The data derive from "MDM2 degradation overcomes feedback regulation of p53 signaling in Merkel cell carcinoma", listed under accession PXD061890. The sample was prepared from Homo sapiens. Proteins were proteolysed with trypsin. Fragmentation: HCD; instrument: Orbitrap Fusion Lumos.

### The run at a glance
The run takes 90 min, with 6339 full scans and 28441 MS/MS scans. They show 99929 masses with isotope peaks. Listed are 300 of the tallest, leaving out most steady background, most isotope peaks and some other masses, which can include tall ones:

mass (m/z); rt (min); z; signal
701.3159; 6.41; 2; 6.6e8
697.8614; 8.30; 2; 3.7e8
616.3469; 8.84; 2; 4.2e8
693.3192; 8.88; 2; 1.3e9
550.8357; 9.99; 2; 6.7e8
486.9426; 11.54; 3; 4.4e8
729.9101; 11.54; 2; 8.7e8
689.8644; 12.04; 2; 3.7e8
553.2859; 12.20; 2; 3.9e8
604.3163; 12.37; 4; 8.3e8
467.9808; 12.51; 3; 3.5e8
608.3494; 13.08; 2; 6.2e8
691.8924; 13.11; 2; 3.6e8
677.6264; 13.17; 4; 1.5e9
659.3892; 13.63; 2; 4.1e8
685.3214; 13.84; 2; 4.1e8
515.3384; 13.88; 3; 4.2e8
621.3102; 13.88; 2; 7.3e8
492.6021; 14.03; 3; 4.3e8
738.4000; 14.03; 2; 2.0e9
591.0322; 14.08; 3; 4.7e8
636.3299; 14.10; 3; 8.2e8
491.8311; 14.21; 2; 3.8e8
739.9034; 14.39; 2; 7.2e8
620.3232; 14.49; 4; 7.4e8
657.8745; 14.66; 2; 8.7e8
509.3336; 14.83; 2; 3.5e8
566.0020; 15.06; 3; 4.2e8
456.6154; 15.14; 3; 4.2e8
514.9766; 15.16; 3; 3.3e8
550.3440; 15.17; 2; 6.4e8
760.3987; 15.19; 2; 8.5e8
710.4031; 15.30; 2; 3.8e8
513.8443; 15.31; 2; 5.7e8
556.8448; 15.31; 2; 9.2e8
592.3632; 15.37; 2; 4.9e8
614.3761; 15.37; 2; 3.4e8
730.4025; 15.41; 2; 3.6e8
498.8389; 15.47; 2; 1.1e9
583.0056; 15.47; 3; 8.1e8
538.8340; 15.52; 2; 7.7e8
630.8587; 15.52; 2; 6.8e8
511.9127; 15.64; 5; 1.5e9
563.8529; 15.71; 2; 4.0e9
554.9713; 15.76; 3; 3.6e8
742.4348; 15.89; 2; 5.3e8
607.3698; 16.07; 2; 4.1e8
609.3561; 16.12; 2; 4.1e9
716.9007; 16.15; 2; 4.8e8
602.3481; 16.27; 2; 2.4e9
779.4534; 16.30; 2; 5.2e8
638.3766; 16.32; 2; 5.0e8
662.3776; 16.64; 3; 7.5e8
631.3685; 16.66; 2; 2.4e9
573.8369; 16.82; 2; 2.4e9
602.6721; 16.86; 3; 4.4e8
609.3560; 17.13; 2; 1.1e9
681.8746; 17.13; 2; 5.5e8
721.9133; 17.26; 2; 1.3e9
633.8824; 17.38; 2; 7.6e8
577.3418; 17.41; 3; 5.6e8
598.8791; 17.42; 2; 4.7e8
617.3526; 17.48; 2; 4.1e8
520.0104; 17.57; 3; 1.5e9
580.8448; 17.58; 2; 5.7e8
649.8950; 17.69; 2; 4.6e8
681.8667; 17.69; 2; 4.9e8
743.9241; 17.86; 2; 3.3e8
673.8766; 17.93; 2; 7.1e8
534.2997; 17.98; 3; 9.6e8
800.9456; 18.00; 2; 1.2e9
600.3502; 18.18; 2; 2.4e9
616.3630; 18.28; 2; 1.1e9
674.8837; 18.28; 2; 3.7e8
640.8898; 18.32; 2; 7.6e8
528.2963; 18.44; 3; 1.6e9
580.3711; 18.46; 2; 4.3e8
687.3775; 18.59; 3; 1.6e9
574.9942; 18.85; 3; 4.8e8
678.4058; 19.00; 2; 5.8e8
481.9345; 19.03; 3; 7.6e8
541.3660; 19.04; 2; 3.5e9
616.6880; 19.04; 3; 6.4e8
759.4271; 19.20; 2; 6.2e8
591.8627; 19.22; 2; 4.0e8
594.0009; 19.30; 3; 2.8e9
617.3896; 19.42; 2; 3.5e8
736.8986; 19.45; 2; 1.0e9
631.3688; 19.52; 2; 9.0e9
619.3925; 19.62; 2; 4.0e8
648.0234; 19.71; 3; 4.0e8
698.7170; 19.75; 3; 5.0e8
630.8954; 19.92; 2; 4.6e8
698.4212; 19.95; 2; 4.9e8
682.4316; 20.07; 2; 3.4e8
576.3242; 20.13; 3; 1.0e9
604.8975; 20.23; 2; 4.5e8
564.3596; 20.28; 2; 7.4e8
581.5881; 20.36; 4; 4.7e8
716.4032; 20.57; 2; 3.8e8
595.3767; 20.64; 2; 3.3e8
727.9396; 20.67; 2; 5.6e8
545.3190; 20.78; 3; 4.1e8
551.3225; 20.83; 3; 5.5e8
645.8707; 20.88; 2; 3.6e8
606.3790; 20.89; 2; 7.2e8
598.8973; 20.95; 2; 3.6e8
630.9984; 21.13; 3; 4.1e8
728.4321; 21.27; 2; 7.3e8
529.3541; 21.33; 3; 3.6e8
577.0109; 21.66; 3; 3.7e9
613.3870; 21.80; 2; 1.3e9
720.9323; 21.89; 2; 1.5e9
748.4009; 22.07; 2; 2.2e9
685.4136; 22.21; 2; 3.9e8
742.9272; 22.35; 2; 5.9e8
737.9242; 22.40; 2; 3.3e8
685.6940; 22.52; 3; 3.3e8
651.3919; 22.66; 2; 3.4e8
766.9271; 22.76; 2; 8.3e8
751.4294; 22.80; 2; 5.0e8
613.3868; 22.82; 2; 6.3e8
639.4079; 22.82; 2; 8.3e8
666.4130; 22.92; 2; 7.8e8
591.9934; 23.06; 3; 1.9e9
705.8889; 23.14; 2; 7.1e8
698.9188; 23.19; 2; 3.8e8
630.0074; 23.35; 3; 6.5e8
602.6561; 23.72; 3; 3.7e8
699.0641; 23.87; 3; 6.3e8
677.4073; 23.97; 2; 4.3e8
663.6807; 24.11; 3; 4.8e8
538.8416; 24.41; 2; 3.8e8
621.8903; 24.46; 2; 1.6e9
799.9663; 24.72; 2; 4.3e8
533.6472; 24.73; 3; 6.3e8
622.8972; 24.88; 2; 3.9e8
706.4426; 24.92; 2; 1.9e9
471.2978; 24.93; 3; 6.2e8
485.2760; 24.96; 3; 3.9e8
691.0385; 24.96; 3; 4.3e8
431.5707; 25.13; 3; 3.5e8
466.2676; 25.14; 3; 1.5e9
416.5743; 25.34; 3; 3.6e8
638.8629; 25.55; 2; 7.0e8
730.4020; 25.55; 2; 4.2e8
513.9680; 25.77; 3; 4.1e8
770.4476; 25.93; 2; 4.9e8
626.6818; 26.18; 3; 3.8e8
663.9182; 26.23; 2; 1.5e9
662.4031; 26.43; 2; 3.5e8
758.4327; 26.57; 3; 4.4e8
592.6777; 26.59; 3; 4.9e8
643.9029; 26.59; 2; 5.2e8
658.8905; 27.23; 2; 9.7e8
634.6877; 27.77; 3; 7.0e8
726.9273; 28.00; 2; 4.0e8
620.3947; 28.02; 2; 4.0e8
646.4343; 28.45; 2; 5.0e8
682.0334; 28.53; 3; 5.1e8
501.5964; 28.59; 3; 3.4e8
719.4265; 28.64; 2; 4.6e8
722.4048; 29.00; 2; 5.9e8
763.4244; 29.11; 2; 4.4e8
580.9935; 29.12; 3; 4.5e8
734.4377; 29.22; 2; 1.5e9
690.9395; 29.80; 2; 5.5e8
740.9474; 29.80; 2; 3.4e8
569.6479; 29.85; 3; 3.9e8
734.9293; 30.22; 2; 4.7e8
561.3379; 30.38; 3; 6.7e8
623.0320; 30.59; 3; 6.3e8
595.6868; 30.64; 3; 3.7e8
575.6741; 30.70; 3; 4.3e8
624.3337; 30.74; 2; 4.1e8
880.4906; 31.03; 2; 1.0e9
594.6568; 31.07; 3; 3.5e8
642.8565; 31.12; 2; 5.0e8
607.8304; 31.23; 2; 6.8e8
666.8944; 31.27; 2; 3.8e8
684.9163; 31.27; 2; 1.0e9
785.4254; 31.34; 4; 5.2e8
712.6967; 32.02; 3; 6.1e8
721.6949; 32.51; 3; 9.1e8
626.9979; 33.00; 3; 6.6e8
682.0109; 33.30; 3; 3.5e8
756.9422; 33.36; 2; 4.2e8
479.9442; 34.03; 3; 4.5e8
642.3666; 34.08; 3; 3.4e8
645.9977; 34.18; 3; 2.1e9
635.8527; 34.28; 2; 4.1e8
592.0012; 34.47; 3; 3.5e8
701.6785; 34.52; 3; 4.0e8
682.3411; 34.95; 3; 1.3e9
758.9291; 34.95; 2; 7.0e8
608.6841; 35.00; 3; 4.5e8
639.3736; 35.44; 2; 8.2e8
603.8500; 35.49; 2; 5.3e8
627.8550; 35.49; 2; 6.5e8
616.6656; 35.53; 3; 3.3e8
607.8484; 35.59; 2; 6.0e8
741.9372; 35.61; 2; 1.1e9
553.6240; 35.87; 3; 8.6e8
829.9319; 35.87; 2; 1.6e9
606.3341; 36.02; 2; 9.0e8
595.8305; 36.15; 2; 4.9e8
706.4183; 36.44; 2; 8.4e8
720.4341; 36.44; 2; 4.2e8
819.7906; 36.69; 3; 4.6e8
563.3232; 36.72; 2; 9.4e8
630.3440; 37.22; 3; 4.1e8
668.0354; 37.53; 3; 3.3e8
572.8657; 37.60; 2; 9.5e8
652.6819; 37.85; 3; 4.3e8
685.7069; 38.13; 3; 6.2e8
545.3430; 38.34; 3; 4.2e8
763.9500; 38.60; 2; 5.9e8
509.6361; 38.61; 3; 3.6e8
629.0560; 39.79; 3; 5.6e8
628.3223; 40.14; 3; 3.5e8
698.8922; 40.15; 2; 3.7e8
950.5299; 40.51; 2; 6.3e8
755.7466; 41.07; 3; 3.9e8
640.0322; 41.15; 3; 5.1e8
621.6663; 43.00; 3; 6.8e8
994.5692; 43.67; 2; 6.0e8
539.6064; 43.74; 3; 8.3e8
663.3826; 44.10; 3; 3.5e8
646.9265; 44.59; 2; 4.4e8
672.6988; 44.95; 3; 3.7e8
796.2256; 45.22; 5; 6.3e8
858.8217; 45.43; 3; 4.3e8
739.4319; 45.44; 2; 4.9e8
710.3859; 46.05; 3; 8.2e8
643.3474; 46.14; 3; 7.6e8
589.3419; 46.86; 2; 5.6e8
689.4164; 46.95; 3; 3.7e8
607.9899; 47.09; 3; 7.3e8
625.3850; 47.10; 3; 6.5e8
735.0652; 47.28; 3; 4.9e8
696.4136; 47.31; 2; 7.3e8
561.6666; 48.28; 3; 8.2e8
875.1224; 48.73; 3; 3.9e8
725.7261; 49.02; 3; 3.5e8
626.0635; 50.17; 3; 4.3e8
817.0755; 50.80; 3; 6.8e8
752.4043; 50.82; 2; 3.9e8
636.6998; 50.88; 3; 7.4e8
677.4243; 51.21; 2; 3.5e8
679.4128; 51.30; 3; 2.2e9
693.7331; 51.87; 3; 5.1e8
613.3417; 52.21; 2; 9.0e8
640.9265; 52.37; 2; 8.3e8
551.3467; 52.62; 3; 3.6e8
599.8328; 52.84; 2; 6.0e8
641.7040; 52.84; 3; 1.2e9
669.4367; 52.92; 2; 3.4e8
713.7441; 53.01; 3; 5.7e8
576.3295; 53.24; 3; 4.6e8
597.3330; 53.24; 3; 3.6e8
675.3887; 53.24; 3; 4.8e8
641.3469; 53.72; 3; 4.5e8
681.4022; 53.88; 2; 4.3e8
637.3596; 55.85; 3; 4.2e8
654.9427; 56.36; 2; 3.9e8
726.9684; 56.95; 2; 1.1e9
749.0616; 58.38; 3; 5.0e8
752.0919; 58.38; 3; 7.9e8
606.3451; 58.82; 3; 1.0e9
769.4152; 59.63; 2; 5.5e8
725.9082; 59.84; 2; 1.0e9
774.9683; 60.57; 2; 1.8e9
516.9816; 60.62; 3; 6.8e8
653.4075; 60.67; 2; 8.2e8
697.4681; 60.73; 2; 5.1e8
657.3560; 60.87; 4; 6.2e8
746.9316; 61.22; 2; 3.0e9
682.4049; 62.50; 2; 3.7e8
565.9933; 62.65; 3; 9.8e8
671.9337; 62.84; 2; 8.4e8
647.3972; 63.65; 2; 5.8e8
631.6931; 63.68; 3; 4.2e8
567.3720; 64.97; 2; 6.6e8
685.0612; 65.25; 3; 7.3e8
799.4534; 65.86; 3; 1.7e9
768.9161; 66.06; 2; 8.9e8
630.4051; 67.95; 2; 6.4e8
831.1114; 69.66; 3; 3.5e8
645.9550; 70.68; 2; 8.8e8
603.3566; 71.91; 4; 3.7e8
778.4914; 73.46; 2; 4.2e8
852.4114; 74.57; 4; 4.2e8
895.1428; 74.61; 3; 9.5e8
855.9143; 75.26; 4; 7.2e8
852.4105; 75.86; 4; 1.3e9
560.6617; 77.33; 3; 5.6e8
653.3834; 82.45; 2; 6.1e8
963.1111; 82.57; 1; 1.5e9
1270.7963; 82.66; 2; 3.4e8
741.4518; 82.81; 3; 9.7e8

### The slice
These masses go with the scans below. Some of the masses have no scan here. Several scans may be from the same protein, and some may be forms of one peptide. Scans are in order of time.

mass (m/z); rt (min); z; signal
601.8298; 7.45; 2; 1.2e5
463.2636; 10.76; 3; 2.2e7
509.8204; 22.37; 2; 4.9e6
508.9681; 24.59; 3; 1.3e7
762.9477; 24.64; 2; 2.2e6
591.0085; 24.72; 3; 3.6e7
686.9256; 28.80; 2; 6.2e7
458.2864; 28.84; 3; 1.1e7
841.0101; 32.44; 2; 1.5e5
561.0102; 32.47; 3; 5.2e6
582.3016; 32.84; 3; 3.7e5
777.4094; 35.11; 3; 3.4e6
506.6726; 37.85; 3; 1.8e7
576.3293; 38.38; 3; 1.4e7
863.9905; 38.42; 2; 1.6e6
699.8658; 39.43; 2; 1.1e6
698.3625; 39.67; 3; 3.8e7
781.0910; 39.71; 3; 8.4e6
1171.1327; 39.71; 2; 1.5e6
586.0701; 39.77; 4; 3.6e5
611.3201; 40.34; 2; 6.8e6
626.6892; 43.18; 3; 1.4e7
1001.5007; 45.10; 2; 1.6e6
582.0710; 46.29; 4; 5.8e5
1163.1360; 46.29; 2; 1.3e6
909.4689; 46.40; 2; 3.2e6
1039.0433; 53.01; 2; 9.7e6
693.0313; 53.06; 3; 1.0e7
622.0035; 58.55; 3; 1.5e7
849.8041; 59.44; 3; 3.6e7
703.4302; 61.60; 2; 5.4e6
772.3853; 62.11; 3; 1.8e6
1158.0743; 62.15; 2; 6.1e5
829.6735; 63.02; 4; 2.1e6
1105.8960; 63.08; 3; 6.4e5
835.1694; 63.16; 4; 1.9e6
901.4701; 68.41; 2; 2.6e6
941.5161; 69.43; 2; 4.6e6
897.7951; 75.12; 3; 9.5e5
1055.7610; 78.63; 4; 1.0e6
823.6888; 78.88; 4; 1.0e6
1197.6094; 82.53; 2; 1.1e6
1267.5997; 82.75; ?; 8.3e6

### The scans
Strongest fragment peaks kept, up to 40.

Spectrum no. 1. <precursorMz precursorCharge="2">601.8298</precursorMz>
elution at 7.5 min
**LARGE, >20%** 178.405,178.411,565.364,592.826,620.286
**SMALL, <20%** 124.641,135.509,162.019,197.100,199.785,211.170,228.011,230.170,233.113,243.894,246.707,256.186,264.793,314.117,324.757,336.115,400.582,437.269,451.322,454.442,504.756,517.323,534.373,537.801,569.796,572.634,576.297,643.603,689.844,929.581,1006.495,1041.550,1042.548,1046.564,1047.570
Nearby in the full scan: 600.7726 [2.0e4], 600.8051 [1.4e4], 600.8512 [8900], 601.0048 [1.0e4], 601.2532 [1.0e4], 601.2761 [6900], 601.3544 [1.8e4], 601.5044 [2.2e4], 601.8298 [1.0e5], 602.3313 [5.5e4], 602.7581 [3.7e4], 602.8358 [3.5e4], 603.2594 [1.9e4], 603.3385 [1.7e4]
Fragment matches: no assignments
Likeliest peptide: no peptide assigned

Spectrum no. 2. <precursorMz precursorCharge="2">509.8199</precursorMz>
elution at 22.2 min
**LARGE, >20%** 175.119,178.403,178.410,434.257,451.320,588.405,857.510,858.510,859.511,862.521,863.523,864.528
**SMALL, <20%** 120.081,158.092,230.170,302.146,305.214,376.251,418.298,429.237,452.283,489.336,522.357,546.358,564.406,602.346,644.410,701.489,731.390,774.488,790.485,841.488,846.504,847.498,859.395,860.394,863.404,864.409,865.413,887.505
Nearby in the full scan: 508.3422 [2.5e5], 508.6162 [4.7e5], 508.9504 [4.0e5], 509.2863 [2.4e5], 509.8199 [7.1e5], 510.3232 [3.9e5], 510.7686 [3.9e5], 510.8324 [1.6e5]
Fragment matches: 158.092: y1-NH3, 175.119: y1, 305.214: whole tag, 376.251: b1, 489.336: b2, 546.358: b3
Likeliest peptide: (tmtpro)-ALGNIAR
Conf.: 35%
Other contenders: (tmtpro)-LGALGGAR, 10%
More than one sequence is compatible with the scan.

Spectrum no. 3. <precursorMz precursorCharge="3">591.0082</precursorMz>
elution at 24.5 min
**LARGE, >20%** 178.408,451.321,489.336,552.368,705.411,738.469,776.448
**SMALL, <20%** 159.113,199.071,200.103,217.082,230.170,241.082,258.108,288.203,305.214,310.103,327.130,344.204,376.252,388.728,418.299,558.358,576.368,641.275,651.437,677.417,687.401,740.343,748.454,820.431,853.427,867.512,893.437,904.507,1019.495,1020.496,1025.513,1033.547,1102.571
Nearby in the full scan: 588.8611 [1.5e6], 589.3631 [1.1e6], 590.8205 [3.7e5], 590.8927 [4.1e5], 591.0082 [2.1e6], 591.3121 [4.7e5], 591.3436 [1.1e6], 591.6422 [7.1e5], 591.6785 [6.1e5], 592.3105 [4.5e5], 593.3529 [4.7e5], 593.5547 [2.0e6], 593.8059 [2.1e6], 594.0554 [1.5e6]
Fragment matches: 199.071: SE-H2O internal, 200.103: AQ internal, 217.082: SE internal, 258.108: QE internal, 305.214: whole tag, 376.252: b1, 451.321: y1, 489.336: b2, 552.368: y2, 558.358: b3-H2O, 576.368: b3, 651.437: y3, 677.417: a4, 687.401: b4-H2O, 705.411: b4, 738.469: y4, 748.454: a5, 776.448: b5, 867.512: y5, 904.507: b6, 1033.547: b7, 1102.571: b8-H2O
Likeliest peptide: (tmtpro)-AISEAQESVTK(tmtpro)
Conf.: 99%
Other contenders: nothing close

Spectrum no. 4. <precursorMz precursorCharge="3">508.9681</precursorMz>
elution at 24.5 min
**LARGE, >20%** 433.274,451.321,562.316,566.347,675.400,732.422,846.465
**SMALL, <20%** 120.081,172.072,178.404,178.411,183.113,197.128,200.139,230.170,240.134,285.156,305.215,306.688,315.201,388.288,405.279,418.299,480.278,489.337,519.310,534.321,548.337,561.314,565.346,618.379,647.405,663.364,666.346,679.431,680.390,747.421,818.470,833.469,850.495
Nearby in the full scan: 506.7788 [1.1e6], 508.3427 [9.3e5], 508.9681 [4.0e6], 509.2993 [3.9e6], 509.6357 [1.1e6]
Fragment matches: 172.072: GN internal, 285.156: IGN internal, 305.215: whole tag, 405.279: a1, 433.274: b1, 451.321: y1, 534.321: a2, 548.337: y2-H2O, 562.316: b2, 566.347: y2, 647.405: a3, 675.400: b3, 679.431: y3, 732.422: b4, 818.470: a5, 833.469: y5-NH3, 846.465: b5, 850.495: y5
Likeliest peptide: (tmtpro)-QEIGNLDK(tmtpro)
Conf.: 99%
Other contenders: nothing close

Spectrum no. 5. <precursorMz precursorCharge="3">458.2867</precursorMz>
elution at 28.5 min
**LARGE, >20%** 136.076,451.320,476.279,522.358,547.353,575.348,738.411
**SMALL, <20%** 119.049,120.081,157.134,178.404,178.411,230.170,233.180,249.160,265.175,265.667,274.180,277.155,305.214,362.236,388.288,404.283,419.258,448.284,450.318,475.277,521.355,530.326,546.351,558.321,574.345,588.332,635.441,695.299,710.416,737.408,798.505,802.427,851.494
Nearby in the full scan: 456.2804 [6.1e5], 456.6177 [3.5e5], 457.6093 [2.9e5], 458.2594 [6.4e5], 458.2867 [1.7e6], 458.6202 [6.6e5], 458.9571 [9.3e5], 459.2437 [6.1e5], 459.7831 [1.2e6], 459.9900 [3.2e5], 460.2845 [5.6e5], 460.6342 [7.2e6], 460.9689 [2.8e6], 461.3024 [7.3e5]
Fragment matches: 136.076: imm(Y), 249.160: YL-CO internal, 277.155: YL internal, 305.214: whole tag, 419.258: b1, 448.284: a2, 451.320: y1, 476.279: b2, 522.358: y2, 547.353: a3, 558.321: b3-NH3, 575.348: b3, 635.441: y3, 710.416: a4, 738.411: b4, 798.505: y4, 851.494: b5
Likeliest peptide: (tmtpro)-NGVYLAK(tmtpro)
Conf.: 99%
Other contenders: nothing close

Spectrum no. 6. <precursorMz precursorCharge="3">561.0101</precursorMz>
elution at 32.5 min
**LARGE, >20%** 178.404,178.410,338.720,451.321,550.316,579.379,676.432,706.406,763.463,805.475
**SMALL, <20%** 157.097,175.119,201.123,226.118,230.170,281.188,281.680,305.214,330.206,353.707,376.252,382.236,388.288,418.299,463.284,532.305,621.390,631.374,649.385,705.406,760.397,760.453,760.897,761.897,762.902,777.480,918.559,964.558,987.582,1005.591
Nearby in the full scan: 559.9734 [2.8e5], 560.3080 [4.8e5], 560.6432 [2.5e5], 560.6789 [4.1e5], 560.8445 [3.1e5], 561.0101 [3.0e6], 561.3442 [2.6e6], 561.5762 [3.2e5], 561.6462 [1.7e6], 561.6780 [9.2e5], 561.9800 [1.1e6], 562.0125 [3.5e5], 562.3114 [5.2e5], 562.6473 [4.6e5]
Fragment matches: 157.097: VG internal, 201.123: LS internal, 226.118: PQ internal, 281.680: y2-NH3²⁺, 305.214: whole tag, 330.206: y3-NH3²⁺, 338.720: y3²⁺, 376.252: b1, 382.236: y4²⁺, 451.321: y1, 463.284: b2, 532.305: b3-H2O, 550.316: b3, 579.379: y2, 621.390: a4, 631.374: b4-H2O, 649.385: b4, 676.432: y3, 706.406: b5, 763.463: y4, 777.480: a6, 805.475: b6, 918.559: b7, 987.582: b8-H2O, 1005.591: b8
Likeliest peptide: (tmtpro)-ASSVGVLSPQK(tmtpro)
Conf.: 99%
Other contenders: nothing close

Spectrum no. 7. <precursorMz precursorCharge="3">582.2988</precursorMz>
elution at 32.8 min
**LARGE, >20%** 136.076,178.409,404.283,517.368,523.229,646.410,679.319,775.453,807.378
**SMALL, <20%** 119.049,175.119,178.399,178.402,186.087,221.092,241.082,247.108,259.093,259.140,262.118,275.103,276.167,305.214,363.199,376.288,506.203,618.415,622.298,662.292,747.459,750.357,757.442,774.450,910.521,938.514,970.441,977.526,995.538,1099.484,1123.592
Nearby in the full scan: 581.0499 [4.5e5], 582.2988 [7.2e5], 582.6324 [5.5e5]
Fragment matches: 136.076: imm(Y), 175.119: y1, 186.087: GAG internal, 221.092: YG internal, 241.082: EE-H2O internal, 259.093: EE internal, 259.140: y2-NH3, 262.118: y4²⁺, 276.167: y2, 305.214: whole tag, 363.199: y3, 376.288: a1, 404.283: b1, 506.203: y4-NH3, 517.368: b2, 523.229: y4, 618.415: a3, 622.298: y5, 646.410: b3, 662.292: y6-NH3, 679.319: y6, 747.459: a4, 750.357: y7, 757.442: b4-H2O, 775.453: b4, 807.378: y8, 910.521: a5, 938.514: b5, 970.441: y9, 977.526: b6-H2O, 995.538: b6, 1099.484: y10, 1123.592: b8
Likeliest peptide: (tmtpro)-VLEEYGAGVC(cam)STR
Conf.: 99%
Other contenders: nothing close

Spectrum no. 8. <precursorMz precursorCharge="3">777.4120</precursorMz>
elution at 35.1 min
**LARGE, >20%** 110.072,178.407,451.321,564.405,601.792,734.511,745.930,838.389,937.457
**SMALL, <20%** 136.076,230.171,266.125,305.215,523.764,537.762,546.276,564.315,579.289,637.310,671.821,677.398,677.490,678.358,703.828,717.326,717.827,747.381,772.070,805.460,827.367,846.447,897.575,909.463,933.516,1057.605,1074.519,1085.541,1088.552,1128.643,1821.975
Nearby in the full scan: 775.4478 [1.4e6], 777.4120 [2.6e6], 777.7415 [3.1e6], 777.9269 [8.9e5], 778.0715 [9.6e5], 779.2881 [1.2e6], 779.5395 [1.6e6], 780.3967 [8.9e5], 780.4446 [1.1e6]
Fragment matches: 110.072: imm(H), 136.076: imm(Y), 266.125: HQ internal, 305.215: whole tag, 451.321: y1, 537.762: b6²⁺, 564.405: y2, 579.289: b2, 601.792: b7²⁺, 637.310: b8²⁺, 677.490: y3, 678.358: b3, 717.326: b9²⁺, 717.827: b9²⁺ iso1, 734.511: y4, 827.367: b11²⁺, 838.389: b4, 897.575: y5, 909.463: a5, 937.457: b5, 1057.605: y6, 1074.519: b6, 1128.643: y7
Likeliest peptide: (tmtpro)-C(cam)NVC(cam)VHQAC(cam)YGILK(tmtpro)
Conf.: 90%
Other contenders: nothing close

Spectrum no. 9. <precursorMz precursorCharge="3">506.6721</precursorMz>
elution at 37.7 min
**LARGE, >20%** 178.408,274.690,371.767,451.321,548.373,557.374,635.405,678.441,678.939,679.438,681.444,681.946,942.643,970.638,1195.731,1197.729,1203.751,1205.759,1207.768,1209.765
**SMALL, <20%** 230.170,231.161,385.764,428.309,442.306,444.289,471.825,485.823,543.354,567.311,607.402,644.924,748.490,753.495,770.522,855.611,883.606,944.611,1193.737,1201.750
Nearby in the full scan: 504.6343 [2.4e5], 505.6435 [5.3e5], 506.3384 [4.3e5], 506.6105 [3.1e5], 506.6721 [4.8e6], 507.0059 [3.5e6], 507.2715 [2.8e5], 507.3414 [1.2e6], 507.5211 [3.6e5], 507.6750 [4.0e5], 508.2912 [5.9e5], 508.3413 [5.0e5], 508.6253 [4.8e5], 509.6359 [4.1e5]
Fragment matches: 231.161: b1²⁺, 274.690: y2²⁺, 385.764: b4²⁺, 442.306: b5²⁺, 451.321: y1, 485.823: b6²⁺, 548.373: y2, 557.374: b2-NH3, 635.405: y3, 748.490: y4, 753.495: b4-NH3, 770.522: b4, 855.611: a5, 883.606: b5, 942.643: a6, 944.611: y6, 970.638: b6
Likeliest peptide: (tmtpro)-RIPVLSPK(tmtpro)
Conf.: 99%
Other contenders: nothing close

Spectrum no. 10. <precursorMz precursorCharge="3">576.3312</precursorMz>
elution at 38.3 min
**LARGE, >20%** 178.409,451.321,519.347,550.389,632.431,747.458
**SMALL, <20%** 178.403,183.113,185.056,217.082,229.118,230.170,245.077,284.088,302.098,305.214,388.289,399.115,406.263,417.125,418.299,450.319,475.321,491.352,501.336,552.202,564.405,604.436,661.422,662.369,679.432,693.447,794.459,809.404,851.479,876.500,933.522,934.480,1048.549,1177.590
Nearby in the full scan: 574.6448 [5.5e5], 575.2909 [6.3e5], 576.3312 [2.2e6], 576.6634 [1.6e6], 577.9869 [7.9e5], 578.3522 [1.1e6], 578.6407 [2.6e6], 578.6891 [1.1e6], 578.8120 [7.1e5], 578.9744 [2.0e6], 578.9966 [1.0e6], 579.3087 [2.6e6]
Fragment matches: 217.082: DE-CO internal, 229.118: LD internal, 245.077: DE internal, 284.088: DEG-H2O internal, 302.098: DEG internal, 305.214: whole tag, 406.263: b1, 417.125: DEGD internal, 451.321: y1, 491.352: a2, 501.336: b2-H2O, 519.347: b2, 550.389: y2, 604.436: a3, 632.431: b3, 661.422: y3-H2O, 679.432: y3, 747.458: b4, 794.459: y4, 851.479: y5, 876.500: b5, 933.522: b6, 1048.549: b7, 1177.590: b8
Likeliest peptide: (tmtpro)-TILDEGDEVK(tmtpro)
Conf.: 99%
Other contenders: nothing close

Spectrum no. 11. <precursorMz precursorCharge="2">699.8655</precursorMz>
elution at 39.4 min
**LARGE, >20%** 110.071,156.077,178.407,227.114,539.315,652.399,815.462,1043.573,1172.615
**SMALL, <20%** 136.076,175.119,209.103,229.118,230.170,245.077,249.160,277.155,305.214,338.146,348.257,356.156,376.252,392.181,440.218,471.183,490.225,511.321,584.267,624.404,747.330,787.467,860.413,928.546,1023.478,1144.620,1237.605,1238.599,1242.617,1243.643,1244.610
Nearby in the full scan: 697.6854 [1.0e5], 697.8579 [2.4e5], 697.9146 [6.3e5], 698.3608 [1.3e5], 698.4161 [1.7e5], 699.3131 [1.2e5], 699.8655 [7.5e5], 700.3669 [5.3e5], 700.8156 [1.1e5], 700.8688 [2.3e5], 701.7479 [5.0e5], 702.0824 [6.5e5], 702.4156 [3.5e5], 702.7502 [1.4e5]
Fragment matches: 110.071: imm(H), 136.076: imm(Y), 156.077: y1, 209.103: y2-H2O, 227.114: y2, 229.118: LD internal, 245.077: DE internal, 249.160: YL-CO internal, 277.155: YL internal, 305.214: whole tag, 338.146: y3-H2O, 348.257: a1, 356.156: y3, 376.252: b1, 392.181: YLD internal, 440.218: YLY internal, 471.183: y4, 511.321: a2, 539.315: b2, 584.267: y5, 624.404: a3, 652.399: b3, 747.330: y6, 787.467: a4, 815.462: b4, 860.413: y7, 928.546: b5, 1023.478: y8, 1043.573: b6, 1144.620: a7, 1172.615: b7, 1243.643: b8
Likeliest peptide: (tmtpro)-AYLYLDEAH
Conf.: 50%
Other contenders: (tmtpro)-AYLYIDEAH, 50%
Mass alone cannot separate the I and L versions.

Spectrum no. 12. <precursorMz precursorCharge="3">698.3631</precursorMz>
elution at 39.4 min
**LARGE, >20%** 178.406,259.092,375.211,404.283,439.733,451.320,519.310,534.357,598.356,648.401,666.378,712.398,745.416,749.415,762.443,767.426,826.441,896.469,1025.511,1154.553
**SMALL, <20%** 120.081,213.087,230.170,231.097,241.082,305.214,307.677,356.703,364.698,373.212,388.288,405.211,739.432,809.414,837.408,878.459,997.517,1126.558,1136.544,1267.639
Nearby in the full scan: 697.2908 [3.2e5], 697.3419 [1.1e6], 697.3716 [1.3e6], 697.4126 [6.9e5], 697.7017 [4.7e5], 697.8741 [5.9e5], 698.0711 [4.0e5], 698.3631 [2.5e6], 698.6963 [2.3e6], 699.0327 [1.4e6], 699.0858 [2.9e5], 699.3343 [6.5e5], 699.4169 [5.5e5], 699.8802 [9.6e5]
Fragment matches: 120.081: imm(F), 213.087: TE-H2O internal, 231.097: TE internal, 241.082: EE-H2O internal, 259.092: EE internal, 305.214: whole tag, 356.703: y3²⁺, 404.283: b1, 405.211: y4-NH3²⁺, 451.320: y1, 519.310: b2, 534.357: y2-CH4SO, 598.356: y2, 648.401: y3-CH4SO, 666.378: b3, 712.398: y3, 739.432: a4, 749.415: b4-H2O, 762.443: y4-CH4SO, 767.426: b4, 809.414: y4-NH3, 826.441: y4, 878.459: b5-H2O, 896.469: b5, 997.517: a6, 1025.511: b6, 1126.558: a7, 1136.544: b7-H2O, 1154.553: b7, 1267.639: b8
Likeliest peptide: (tmtpro)-VDFTEEEINNM(ox)K(tmtpro)
Conf.: 99%
Other contenders: nothing close

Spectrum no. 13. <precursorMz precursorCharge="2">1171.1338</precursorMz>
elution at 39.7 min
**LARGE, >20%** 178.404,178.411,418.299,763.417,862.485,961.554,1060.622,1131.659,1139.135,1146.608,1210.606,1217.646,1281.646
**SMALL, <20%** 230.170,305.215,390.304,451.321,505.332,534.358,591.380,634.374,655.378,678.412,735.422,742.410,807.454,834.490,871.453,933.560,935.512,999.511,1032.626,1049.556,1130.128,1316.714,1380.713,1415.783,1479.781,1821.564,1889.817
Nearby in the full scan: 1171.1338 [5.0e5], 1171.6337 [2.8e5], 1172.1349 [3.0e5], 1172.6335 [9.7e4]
Fragment matches: 305.215: whole tag, 390.304: a1, 418.299: b1, 451.321: y1, 505.332: b2, 534.358: y2-CH4SO, 591.380: y3-CH4SO, 634.374: b3, 655.378: y3, 678.412: y4-CH4SO, 735.422: a4, 742.410: y4, 763.417: b4, 807.454: y5-CH4SO, 834.490: a5, 862.485: b5, 871.453: y5, 933.560: a6, 935.512: y6-CH4SO, 961.554: b6, 999.511: y6, 1032.626: a7, 1049.556: y7-CH4SO, 1060.622: b7, 1131.659: b8, 1139.135: precursor-CH4SO²⁺, 1146.608: y8-CH4SO, 1210.606: y8, 1217.646: y9-CH4SO, 1281.646: y9, 1316.714: y10-CH4SO, 1380.713: y10, 1415.783: y11-CH4SO, 1479.781: y11
Likeliest peptide: (tmtpro)-LSEEVVVAPNQESGM(ox)K(tmtpro)
Conf.: 99%
Other contenders: nothing close

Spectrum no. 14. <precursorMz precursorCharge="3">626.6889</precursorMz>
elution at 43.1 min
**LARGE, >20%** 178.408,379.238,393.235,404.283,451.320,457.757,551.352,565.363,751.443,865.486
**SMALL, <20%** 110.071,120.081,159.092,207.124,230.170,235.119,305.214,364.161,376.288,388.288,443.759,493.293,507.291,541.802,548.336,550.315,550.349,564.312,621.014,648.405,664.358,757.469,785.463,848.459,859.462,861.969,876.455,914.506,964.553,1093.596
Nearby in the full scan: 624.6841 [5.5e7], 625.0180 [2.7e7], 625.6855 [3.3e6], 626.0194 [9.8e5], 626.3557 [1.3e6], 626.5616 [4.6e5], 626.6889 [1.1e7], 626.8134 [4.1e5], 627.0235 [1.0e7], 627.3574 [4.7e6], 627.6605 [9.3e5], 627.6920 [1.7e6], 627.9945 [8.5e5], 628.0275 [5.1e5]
Fragment matches: 110.071: imm(H), 120.081: imm(F), 159.092: imm(W), 207.124: PH-CO internal, 235.119: PH internal, 305.214: whole tag, 364.161: PHE internal, 376.288: a1, 393.235: b4²⁺, 404.283: b1, 451.320: y1, 457.757: b5²⁺, 507.291: b6²⁺, 548.336: y2-NH3, 551.352: b2, 564.312: b7²⁺, 565.363: y2, 621.014: precursor-NH3³⁺, 648.405: b3, 664.358: y8²⁺, 751.443: y3, 757.469: a4, 785.463: b4, 848.459: y4-NH3, 865.486: y4, 914.506: b5, 964.553: y5, 1093.596: y6
Likeliest peptide: (tmtpro)-VFPHEVNWNK(tmtpro)
Conf.: 99%
Other contenders: nothing close

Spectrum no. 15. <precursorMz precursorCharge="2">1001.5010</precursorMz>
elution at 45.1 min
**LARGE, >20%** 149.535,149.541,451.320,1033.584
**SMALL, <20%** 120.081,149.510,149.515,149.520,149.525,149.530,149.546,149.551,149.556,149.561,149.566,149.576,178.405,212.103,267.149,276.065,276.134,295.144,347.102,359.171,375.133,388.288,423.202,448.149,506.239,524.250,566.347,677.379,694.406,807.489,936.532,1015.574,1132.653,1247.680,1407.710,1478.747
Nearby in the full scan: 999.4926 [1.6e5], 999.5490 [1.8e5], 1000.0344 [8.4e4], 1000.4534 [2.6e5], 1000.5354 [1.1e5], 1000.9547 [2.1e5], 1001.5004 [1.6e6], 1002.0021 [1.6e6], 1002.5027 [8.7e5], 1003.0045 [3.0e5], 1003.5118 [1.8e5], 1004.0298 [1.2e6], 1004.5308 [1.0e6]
Fragment matches: 120.081: imm(F), 267.149: a2, 276.065: C(cam)D internal, 276.134: FQ internal, 295.144: b2, 347.102: AC(cam)D internal, 375.133: C(cam)DV internal, 423.202: b3, 448.149: TAC(cam)D internal, 451.320: y1, 506.239: b4-H2O, 524.250: b4, 566.347: y2, 677.379: y3-NH3, 694.406: y3, 807.489: y4, 936.532: y5, 1015.574: y6-H2O, 1033.584: y6, 1132.653: y7, 1247.680: y8, 1407.710: y9, 1478.747: y10
Likeliest peptide: FFQTAC(cam)DVPELQDK(tmtpro)
Conf.: 99%
Other contenders: nothing close

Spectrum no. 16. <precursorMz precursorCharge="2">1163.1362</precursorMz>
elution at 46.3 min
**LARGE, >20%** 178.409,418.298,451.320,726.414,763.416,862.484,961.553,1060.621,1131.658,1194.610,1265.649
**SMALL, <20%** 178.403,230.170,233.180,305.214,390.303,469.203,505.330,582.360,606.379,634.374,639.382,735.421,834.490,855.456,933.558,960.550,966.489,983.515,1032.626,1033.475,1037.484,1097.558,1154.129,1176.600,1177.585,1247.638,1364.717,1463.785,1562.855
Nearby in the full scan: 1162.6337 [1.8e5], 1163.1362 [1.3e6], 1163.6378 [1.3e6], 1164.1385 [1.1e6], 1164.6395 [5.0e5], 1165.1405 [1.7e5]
Relative to scan 13, this peptide measures about 16.00 Da lighter. Recurring here: that scan's b2, b3, b4, b5, b6, b7, b8 and y1. Moved by the same mass: that scan's y3 to 639.382, y4 to 726.414, y5 to 855.456, y6 to 983.515, y8 to 1194.610.
Fragment matches: 305.214: whole tag, 390.303: a1, 418.298: b1, 451.320: y1, 469.203: PNQE internal, 505.330: b2, 582.360: y2, 606.379: a3, 634.374: b3, 639.382: y3, 726.414: y4, 735.421: a4, 763.416: b4, 834.490: a5, 855.456: y5, 862.484: b5, 933.558: a6, 961.553: b6, 966.489: y6-NH3, 983.515: y6, 1032.626: a7, 1060.621: b7, 1097.558: y7, 1131.658: b8, 1154.129: precursor-H2O²⁺, 1176.600: y8-H2O, 1177.585: y8-NH3, 1194.610: y8, 1247.638: y9-H2O, 1265.649: y9, 1364.717: y10, 1463.785: y11, 1562.855: y12
Likeliest peptide: (tmtpro)-LSEEVVVAPNQESGMK(tmtpro)
Conf.: 99%
Other contenders: nothing close

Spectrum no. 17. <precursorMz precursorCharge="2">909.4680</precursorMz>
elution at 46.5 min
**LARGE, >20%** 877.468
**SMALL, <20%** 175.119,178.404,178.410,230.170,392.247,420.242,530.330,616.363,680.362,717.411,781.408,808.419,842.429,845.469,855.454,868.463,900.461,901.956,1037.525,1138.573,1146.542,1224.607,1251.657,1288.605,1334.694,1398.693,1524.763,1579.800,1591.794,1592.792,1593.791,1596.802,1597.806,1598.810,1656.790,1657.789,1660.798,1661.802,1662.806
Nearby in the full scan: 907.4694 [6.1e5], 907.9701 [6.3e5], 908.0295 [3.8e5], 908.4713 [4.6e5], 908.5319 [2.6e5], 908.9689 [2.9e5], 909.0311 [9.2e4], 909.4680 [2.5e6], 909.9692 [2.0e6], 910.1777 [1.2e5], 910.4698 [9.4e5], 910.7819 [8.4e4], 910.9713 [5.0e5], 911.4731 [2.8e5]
Fragment matches: 175.119: y1, 392.247: a1, 420.242: b1, 530.330: y4, 616.363: b3-CH4SO, 680.362: b3, 717.411: b4-CH4SO, 781.408: b4, 808.419: y6, 845.469: b5-CH4SO, 877.468: precursor-CH4SO²⁺, 900.461: precursor-H2O²⁺, 1037.525: y8, 1138.573: y9, 1224.607: b8-CH4SO, 1251.657: y10, 1288.605: b8, 1334.694: y11-CH4SO, 1398.693: y11
Likeliest peptide: (tmtpro)-DM(ox)LTQTYDLIER
Conf.: 99%
Other contenders: nothing close

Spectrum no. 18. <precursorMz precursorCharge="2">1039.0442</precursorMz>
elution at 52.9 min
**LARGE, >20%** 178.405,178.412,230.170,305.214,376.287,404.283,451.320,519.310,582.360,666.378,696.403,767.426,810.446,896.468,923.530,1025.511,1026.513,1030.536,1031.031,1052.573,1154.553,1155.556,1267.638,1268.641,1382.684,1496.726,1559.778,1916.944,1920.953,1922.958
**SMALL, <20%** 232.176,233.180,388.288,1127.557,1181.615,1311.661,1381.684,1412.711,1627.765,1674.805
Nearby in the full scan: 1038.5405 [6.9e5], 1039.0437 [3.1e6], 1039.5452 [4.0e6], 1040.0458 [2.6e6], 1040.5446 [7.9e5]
Relative to scan 12, this peptide measures about 15.99 Da lighter. Recurring here: scan 12's b2, b3, b4, b5, b6, b7, b8 and y1. Moved by the same mass: that scan's y2 to 582.360, y3 to 696.403, y4 to 810.446.
Fragment matches: 305.214: whole tag, 376.287: a1, 404.283: b1, 451.320: y1, 519.310: b2, 582.360: y2, 666.378: b3, 696.403: y3, 767.426: b4, 810.446: y4, 896.468: b5, 923.530: y5, 1025.511: b6, 1026.513: b6 iso1, 1030.536: precursor-NH3²⁺, 1031.031: precursor-NH3²⁺ iso1, 1052.573: y6, 1154.553: b7, 1155.556: b7 iso1, 1181.615: y7, 1267.638: b8, 1268.641: b8 iso1, 1381.684: b9
Likeliest peptide: (tmtpro)-VDFTEEEINNMK(tmtpro)
Conf.: 99%
Other contenders: nothing close

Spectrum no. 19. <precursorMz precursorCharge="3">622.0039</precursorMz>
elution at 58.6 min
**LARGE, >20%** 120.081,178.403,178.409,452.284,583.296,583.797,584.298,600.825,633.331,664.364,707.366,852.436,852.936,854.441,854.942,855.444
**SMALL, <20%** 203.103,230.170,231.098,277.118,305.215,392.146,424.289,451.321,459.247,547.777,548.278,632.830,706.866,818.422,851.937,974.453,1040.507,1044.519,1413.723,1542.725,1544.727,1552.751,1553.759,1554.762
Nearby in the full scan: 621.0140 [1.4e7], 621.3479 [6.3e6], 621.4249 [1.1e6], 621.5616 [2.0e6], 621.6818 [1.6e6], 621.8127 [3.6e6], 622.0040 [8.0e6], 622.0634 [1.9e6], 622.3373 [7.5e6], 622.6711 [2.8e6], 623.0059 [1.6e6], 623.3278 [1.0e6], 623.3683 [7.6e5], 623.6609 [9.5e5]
Fragment matches: no assignments
Likeliest peptide: no peptide assigned

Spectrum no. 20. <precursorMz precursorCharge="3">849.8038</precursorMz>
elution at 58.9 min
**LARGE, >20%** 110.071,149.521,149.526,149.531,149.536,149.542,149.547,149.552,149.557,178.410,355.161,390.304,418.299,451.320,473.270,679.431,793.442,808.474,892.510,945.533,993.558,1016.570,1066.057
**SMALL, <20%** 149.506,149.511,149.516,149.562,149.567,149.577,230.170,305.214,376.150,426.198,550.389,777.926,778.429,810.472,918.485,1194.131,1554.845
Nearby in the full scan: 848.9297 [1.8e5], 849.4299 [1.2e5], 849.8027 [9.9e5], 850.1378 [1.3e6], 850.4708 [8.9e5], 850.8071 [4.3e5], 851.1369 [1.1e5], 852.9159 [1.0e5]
Fragment matches: 110.071: imm(H), 305.214: whole tag, 355.161: PEQ internal, 376.150: PYD internal, 390.304: a1, 418.299: b1, 426.198: PEQA internal, 451.320: y1, 473.270: y5²⁺, 550.389: y2, 679.431: y3, 777.926: y11²⁺, 778.429: y11²⁺ iso1, 793.442: b4, 808.474: y4, 892.510: b5, 945.533: y5, 993.558: b6, 1016.570: y6, 1554.845: y11
Likeliest peptide: (tmtpro)-LPYDVTPEQALAHEEVK(tmtpro)
Conf.: 99%
Other contenders: nothing close

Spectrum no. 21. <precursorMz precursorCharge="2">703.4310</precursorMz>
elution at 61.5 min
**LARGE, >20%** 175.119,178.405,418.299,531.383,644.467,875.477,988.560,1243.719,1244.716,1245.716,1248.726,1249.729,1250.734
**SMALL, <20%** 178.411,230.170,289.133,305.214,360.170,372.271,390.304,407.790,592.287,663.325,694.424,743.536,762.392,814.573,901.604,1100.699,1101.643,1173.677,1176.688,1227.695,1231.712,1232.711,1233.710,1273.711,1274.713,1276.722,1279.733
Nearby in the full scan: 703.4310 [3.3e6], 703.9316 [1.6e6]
Fragment matches: 175.119: y1, 289.133: y2-NH3, 305.214: whole tag, 360.170: y3-NH3, 390.304: a1, 418.299: b1, 531.383: b2, 592.287: y5, 644.467: b3, 663.325: y6, 694.424: precursor-H2O²⁺, 743.536: b4, 762.392: y7, 814.573: b5, 875.477: y8, 901.604: b6, 988.560: y9, 1100.699: b8
Likeliest peptide: (tmtpro)-LIIVASQAMR
Conf.: 99%
Other contenders: nothing close

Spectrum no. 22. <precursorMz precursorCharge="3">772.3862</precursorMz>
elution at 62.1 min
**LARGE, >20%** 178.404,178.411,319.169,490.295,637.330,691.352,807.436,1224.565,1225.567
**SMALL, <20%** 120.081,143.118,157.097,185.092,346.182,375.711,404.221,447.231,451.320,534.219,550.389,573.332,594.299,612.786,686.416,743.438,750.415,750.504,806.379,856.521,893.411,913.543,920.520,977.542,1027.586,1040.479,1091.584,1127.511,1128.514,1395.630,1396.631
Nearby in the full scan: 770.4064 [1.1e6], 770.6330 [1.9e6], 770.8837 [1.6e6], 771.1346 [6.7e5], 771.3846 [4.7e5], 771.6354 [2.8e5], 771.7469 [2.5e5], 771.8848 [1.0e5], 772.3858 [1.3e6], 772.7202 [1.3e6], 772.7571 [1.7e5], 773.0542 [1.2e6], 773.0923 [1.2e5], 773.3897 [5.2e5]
Fragment matches: 120.081: imm(F), 157.097: PS-CO internal, 185.092: PS internal, 346.182: y4, 447.231: y5, 490.295: b2, 534.219: PSFSD internal, 573.332: b3-CH4SO, 594.299: y6, 612.786: y12²⁺, 637.330: b3, 686.416: b4-CH4SO, 691.352: y7, 743.438: b5-CH4SO, 750.415: b4, 806.379: y8, 807.436: b5, 856.521: b6-CH4SO, 893.411: y9, 913.543: b7-CH4SO, 920.520: b6, 977.542: b7, 1027.586: b8-CH4SO, 1040.479: y10, 1091.584: b8, 1127.511: y11, 1128.514: y11 iso1, 1224.565: y12, 1225.567: y12 iso1, 1395.630: y14, 1396.631: y14 iso1
Likeliest peptide: (tmtpro)-GQM(ox)LGLGNPSFSDPFTGGGR
Conf.: 99%
Other contenders: nothing close

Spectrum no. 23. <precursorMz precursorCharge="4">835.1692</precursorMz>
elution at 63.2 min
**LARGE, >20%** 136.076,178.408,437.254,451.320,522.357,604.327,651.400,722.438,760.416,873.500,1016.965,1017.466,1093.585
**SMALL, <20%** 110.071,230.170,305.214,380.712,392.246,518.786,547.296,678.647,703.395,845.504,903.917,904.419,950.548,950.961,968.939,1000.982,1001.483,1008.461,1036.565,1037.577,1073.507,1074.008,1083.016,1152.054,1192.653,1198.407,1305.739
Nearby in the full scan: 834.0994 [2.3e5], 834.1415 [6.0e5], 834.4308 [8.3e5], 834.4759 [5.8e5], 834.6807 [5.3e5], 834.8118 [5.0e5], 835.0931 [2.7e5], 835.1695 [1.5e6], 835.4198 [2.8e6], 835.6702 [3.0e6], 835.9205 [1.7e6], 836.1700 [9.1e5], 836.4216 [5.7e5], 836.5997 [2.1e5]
Fragment matches: 110.071: imm(H), 136.076: imm(Y), 305.214: whole tag, 392.246: b1, 451.320: y1, 522.357: y2, 604.327: b3, 651.400: y3, 703.395: b4, 722.438: y4, 760.416: b5, 845.504: a6, 873.500: b6, 903.917: y13²⁺, 904.419: y13²⁺ iso1, 950.548: y6, 1008.461: y15-NH3²⁺, 1016.965: y15²⁺, 1017.466: y15²⁺ iso1, 1036.565: b7, 1037.577: y7, 1073.507: y16²⁺, 1093.585: b8, 1192.653: b9, 1305.739: b10
Likeliest peptide: (tmtpro)-SPDVGLYGVIPEC(cam)GETYHSDLAEAK(tmtpro) and a sodium ion in place of a proton (+21.982 Da), position not fixed by the fragments
Conf.: 90%
Other contenders: nothing close

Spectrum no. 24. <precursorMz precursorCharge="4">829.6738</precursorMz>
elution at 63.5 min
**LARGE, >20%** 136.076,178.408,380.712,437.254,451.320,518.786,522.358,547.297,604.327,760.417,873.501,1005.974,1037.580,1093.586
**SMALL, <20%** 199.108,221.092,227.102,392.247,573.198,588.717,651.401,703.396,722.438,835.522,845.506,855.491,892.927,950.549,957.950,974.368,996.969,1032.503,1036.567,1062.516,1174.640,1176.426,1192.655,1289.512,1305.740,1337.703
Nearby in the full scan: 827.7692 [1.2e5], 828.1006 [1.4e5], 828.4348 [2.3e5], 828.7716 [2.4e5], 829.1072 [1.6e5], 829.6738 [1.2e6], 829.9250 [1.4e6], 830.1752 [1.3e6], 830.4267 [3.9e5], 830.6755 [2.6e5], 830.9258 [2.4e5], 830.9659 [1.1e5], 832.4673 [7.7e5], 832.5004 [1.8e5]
Compared with scan 23, this peptide measures about 21.98 Da lighter. The peaks in common include that scan's b9, b10, y1, y2, y3, y4, y6 and y7. Moved by the same mass, divided by the ion's charge: scan 23's y13²⁺ to 892.927, y15²⁺ to 1005.974, y16²⁺ to 1062.516.
Fragment matches: 136.076: imm(Y), 199.108: PE-CO internal, 221.092: YG internal, 227.102: PE internal, 392.247: b1, 451.320: y1, 522.358: y2, 573.198: PEC(cam)GE internal, 604.327: b3, 651.401: y3, 703.396: b4, 722.438: y4, 760.417: b5, 835.522: y5, 845.506: a6, 855.491: b6-H2O, 873.501: b6, 892.927: y13²⁺, 950.549: y6, 996.969: y15-H2O²⁺, 1005.974: y15²⁺, 1036.567: b7, 1037.580: y7, 1062.516: y16²⁺, 1093.586: b8, 1174.640: y8, 1192.655: b9, 1305.740: b10, 1337.703: y9
Likeliest peptide: (tmtpro)-SPDVGLYGVIPEC(cam)GETYHSDLAEAK(tmtpro)
Conf.: 99%
Other contenders: nothing close

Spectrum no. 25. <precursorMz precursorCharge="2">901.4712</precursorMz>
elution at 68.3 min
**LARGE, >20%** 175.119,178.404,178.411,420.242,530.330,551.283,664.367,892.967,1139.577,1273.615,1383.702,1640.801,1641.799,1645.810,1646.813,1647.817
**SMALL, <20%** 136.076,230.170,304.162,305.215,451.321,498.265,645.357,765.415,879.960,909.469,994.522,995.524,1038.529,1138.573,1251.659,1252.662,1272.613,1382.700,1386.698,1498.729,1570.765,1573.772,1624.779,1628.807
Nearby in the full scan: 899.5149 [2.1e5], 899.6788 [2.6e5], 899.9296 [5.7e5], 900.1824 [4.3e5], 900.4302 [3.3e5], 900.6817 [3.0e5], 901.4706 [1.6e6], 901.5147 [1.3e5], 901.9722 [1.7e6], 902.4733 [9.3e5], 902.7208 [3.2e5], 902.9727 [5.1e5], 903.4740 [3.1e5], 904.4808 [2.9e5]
Against scan 17, this peptide measures about 15.99 Da lighter. The peaks in common include scan 17's b1, y1, y4, y9 and y10. Moved by the same mass: that scan's b3 to 664.367, b4 to 765.415, b8 to 1272.613, y11 to 1382.700.
Fragment matches: 136.076: imm(Y), 175.119: y1, 304.162: y2, 305.215: whole tag, 420.242: b1, 530.330: y4, 551.283: b2, 645.357: y5, 664.367: b3, 765.415: b4, 909.469: y7, 994.522: b6, 995.524: b6 iso1, 1138.573: y9, 1139.577: b7-H2O, 1251.659: y10, 1272.613: b8, 1382.700: y11
Likeliest peptide: (tmtpro)-DMLTQTYDLIER
Conf.: 99%
Other contenders: nothing close

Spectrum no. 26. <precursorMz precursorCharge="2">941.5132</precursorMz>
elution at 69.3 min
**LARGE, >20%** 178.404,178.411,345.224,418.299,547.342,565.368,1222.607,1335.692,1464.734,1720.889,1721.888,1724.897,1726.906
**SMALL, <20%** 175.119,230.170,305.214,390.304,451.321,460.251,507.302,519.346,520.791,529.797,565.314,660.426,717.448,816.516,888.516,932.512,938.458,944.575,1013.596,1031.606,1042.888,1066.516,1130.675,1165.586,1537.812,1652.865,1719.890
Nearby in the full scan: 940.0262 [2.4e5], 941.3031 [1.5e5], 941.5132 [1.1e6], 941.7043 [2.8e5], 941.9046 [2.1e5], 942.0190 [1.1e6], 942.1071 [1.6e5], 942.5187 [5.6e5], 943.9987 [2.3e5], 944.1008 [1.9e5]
Fragment matches: 175.119: y1, 305.214: whole tag, 345.224: y3, 390.304: a1, 418.299: b1, 460.251: y4, 519.346: a2, 547.342: b2, 660.426: b3, 717.448: b4, 816.516: b5, 932.512: precursor-H2O²⁺, 938.458: y8, 944.575: b6, 1013.596: b7-H2O, 1031.606: b7, 1066.516: y9, 1130.675: b8, 1165.586: y10, 1222.607: y11, 1335.692: y12, 1464.734: y13, 1537.812: b11
Likeliest peptide: (tmtpro)-LEIGVQSVYEDVAR
Conf.: 99%
Other contenders: nothing close

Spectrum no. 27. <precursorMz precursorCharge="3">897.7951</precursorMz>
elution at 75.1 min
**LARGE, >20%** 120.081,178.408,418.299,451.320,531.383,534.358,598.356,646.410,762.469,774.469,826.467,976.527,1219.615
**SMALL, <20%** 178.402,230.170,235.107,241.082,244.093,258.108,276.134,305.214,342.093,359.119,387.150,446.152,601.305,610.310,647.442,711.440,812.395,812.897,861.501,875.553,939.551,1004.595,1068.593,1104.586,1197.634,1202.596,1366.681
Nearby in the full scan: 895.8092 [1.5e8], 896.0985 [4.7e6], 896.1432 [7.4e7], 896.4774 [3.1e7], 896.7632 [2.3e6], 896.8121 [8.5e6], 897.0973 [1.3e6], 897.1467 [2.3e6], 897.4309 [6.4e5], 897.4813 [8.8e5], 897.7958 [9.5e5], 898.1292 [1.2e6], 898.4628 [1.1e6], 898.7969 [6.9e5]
Fragment matches: 120.081: imm(F), 244.093: DQ internal, 258.108: QE internal, 276.134: FQ internal, 305.214: whole tag, 359.119: DQD internal, 387.150: QEE internal, 418.299: b1, 446.152: DQSD internal, 451.320: y1, 531.383: b2, 534.358: y2-CH4SO, 598.356: y2, 646.410: b3, 647.442: y3-CH4SO, 711.440: y3, 762.469: y4-CH4SO, 774.469: b4, 826.467: y4, 861.501: b5, 875.553: y5-CH4SO, 939.551: y5, 976.527: b6, 1004.595: y6-CH4SO, 1068.593: y6, 1104.586: b7, 1197.634: y7, 1202.596: b8-NH3, 1219.615: b8, 1366.681: b9
Likeliest peptide: (tmtpro)-LLDQSDQDFQEELDLM(ox)K(tmtpro)
Conf.: 99%
Other contenders: nothing close

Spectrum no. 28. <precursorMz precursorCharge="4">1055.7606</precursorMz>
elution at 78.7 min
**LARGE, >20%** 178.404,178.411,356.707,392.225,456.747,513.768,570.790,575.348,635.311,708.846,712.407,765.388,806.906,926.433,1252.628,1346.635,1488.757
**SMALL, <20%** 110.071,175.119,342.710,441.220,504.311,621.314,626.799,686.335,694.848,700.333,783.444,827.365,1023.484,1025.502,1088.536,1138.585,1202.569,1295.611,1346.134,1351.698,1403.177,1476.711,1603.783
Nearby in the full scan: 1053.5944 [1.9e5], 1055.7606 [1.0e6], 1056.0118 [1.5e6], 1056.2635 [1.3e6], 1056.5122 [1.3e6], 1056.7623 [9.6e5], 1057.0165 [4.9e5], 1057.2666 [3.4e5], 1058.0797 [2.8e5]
Fragment matches: 110.071: imm(H), 175.119: y1, 356.707: b4²⁺, 392.225: b5²⁺, 441.220: y3, 456.747: b6²⁺, 504.311: b2, 513.768: b7²⁺, 570.790: b8²⁺, 575.348: b3, 626.799: b9-NH3²⁺, 635.311: b9²⁺, 700.333: b10-NH3²⁺, 708.846: b10²⁺, 712.407: b4, 765.388: b11²⁺, 783.444: b5, 806.906: b12-H2O²⁺, 827.365: y6, 926.433: y7, 1023.484: b15²⁺, 1025.502: y8, 1138.585: y9, 1202.569: y20²⁺, 1252.628: y10, 1295.611: y21²⁺, 1346.134: y22²⁺, 1346.635: y22²⁺ iso1, 1351.698: y11, 1488.757: y12, 1603.783: y13
Likeliest peptide: (tmtpro)-AQAHAENNEFITWNDIQAC(cam)VDHVNLVVQEEHER
Conf.: 99%
Other contenders: nothing close

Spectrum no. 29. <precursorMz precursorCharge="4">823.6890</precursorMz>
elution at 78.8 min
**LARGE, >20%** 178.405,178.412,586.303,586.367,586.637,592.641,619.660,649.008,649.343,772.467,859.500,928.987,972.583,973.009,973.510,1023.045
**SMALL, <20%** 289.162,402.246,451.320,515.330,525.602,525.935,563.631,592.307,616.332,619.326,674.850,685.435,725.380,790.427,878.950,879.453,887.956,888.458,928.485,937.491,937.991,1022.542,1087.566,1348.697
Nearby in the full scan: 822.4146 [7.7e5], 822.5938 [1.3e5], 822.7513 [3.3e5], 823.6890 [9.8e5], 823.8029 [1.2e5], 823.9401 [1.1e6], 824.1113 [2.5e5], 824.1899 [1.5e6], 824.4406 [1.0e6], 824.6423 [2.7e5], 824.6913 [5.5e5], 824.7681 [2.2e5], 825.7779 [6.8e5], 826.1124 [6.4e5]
Fragment matches: 289.162: y2, 402.246: y3, 515.330: y4, 525.602: b11³⁺, 525.935: b11³⁺ iso1, 586.367: y5, 592.307: b13³⁺, 592.641: b13³⁺ iso1, 649.008: b15³⁺, 649.343: b15³⁺ iso1, 674.850: b9²⁺, 685.435: y6, 772.467: y7, 859.500: y8, 878.950: b13-H2O²⁺, 879.453: b13-H2O²⁺ iso1, 887.956: b13²⁺, 888.458: b13²⁺ iso1, 928.485: b14-H2O²⁺, 928.987: b14-H2O²⁺ iso1, 937.491: b14²⁺, 937.991: b14²⁺ iso1, 972.583: y9, 973.009: b15²⁺, 973.510: b15²⁺ iso1, 1022.542: b16²⁺, 1023.045: b16²⁺ iso1, 1348.697: b9
Likeliest peptide: (tmtpro)-QSPEHNLTHPELSVAVEM(ox)LSSVALINR
Conf.: 98%
Other contenders: nothing close

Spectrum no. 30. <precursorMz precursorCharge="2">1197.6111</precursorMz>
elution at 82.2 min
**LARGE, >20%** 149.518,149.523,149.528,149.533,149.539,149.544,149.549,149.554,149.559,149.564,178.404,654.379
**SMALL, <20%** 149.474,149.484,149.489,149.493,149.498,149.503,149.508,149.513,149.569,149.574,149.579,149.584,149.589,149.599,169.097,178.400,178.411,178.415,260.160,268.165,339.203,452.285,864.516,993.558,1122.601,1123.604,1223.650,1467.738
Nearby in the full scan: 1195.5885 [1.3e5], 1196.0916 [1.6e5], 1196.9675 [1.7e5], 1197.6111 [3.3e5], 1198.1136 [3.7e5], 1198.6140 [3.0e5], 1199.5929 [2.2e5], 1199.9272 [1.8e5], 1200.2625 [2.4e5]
Fragment matches: 260.160: y2, 452.285: b1, 654.379: b3, 864.516: b5, 993.558: b6, 1122.601: b7, 1123.604: b7 iso1, 1223.650: b8
Likeliest peptide: (tmtpro)-FTTPIEETGGEGC(cam)PAVALIQ
Conf.: 90%
Other contenders: nothing close

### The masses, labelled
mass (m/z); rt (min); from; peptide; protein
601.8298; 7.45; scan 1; unknown; -
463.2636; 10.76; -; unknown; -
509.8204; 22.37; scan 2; (tmtpro)-ALGNIAR (only a guess); -
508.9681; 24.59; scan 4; (tmtpro)-QEIGNLDK(tmtpro); SPTLC2
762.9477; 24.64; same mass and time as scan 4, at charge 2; (tmtpro)-QEIGNLDK(tmtpro); SPTLC2
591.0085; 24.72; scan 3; (tmtpro)-AISEAQESVTK(tmtpro); ZC3H14
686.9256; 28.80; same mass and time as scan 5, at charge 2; (tmtpro)-NGVYLAK(tmtpro); IQGAP1 (or a close relative)
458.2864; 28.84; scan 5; (tmtpro)-NGVYLAK(tmtpro); IQGAP1 (or a close relative)
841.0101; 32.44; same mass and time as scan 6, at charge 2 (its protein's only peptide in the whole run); (tmtpro)-ASSVGVLSPQK(tmtpro); HMGXB4 (rests on one peptide)
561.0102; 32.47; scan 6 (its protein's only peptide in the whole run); (tmtpro)-ASSVGVLSPQK(tmtpro); HMGXB4 (rests on one peptide)
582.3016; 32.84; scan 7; (tmtpro)-VLEEYGAGVC(cam)STR; SPTLC2
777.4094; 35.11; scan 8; (tmtpro)-C(cam)NVC(cam)VHQAC(cam)YGILK(tmtpro); JADE3 (or a close relative)
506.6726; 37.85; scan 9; (tmtpro)-RIPVLSPK(tmtpro); ZC3H14
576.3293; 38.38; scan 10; (tmtpro)-TILDEGDEVK(tmtpro); JADE3
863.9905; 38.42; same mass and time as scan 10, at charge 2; (tmtpro)-TILDEGDEVK(tmtpro); JADE3
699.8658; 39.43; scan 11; (tmtpro)-AYLYLDEAH (I or L uncertain); SPTLC2 (or a close relative)
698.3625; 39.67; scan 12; (tmtpro)-VDFTEEEINNM(ox)K(tmtpro); IQGAP1
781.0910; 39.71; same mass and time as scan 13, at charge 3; (tmtpro)-LSEEVVVAPNQESGM(ox)K(tmtpro); ZC3H14
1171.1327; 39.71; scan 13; (tmtpro)-LSEEVVVAPNQESGM(ox)K(tmtpro); ZC3H14
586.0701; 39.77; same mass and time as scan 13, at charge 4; (tmtpro)-LSEEVVVAPNQESGM(ox)K(tmtpro); ZC3H14
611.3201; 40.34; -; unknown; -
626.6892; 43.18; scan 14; (tmtpro)-VFPHEVNWNK(tmtpro); GTF3C1
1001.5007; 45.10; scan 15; FFQTAC(cam)DVPELQDK(tmtpro); IQGAP1
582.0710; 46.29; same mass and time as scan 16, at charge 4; (tmtpro)-LSEEVVVAPNQESGMK(tmtpro); ZC3H14
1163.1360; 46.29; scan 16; (tmtpro)-LSEEVVVAPNQESGMK(tmtpro); ZC3H14
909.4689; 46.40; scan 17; (tmtpro)-DM(ox)LTQTYDLIER; GTF3C1
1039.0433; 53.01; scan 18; (tmtpro)-VDFTEEEINNMK(tmtpro); IQGAP1
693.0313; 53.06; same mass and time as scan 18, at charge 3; (tmtpro)-VDFTEEEINNMK(tmtpro); IQGAP1
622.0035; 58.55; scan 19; unknown; -
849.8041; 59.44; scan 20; (tmtpro)-LPYDVTPEQALAHEEVK(tmtpro); IQGAP1
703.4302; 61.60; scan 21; (tmtpro)-LIIVASQAMR; GTF3C1
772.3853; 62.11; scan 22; (tmtpro)-GQM(ox)LGLGNPSFSDPFTGGGR; PLAA
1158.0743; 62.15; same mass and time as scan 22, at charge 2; (tmtpro)-GQM(ox)LGLGNPSFSDPFTGGGR; PLAA
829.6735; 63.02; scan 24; (tmtpro)-SPDVGLYGVIPEC(cam)GETYHSDLAEAK(tmtpro); IQGAP1
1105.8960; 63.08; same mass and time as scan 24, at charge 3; (tmtpro)-SPDVGLYGVIPEC(cam)GETYHSDLAEAK(tmtpro); IQGAP1
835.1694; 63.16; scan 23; (tmtpro)-SPDVGLYGVIPEC(cam)GETYHSDLAEAK(tmtpro) with a sodium ion in place of a proton (+21.982 Da); the site is not settled; IQGAP1
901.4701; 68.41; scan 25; (tmtpro)-DMLTQTYDLIER; GTF3C1
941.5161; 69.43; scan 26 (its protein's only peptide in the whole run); (tmtpro)-LEIGVQSVYEDVAR; ELP3 (rests on one peptide)
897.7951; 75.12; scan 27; (tmtpro)-LLDQSDQDFQEELDLM(ox)K(tmtpro); IQGAP1
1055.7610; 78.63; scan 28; (tmtpro)-AQAHAENNEFITWNDIQAC(cam)VDHVNLVVQEEHER; IQGAP1
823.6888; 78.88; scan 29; (tmtpro)-QSPEHNLTHPELSVAVEM(ox)LSSVALINR; IQGAP1
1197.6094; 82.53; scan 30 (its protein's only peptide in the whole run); (tmtpro)-FTTPIEETGGEGC(cam)PAVALIQ; TNFRSF12A (rests on one peptide)
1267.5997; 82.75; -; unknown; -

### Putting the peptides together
- Scans 3, 9, 13 and 16: 3 peptides of Zinc finger CCCH domain-containing protein 14 (ZC3H14, Q6PJT7). These scans cover residues 358-368, 474-489 and 660-667 of its 736 residues.
- Scans 4, 7 and 11: 3 peptides of Serine palmitoyltransferase 2 (SPTLC2, O15270). These scans cover residues 195-215 and 339-347 of its 562 residues. 1 of the peptides could also come from a close relative.
- Scans 5, 12, 15, 18, 20, 23, 24, 27, 28 and 29: 8 peptides of Ras GTPase-activating-like protein IQGAP1 (IQGAP1, P46940). These scans cover residues 74-80, 175-186, 439-465, 506-538, 648-672, 875-891, 1112-1128 and 1265-1278 of its 1657 residues. 1 of the peptides could also come from a close relative.
- Scans 8 and 10: 2 peptides of Protein Jade-3 (JADE3, Q92613). These scans cover residues 223-236 and 348-357 of its 823 residues. 1 of the peptides could also come from a close relative.
- Scans 14, 17, 21 and 25: 3 peptides of General transcription factor 3C polypeptide 1 (GTF3C1, Q12789). These scans cover residues 149-158, 367-378 and 2096-2105 of its 2109 residues.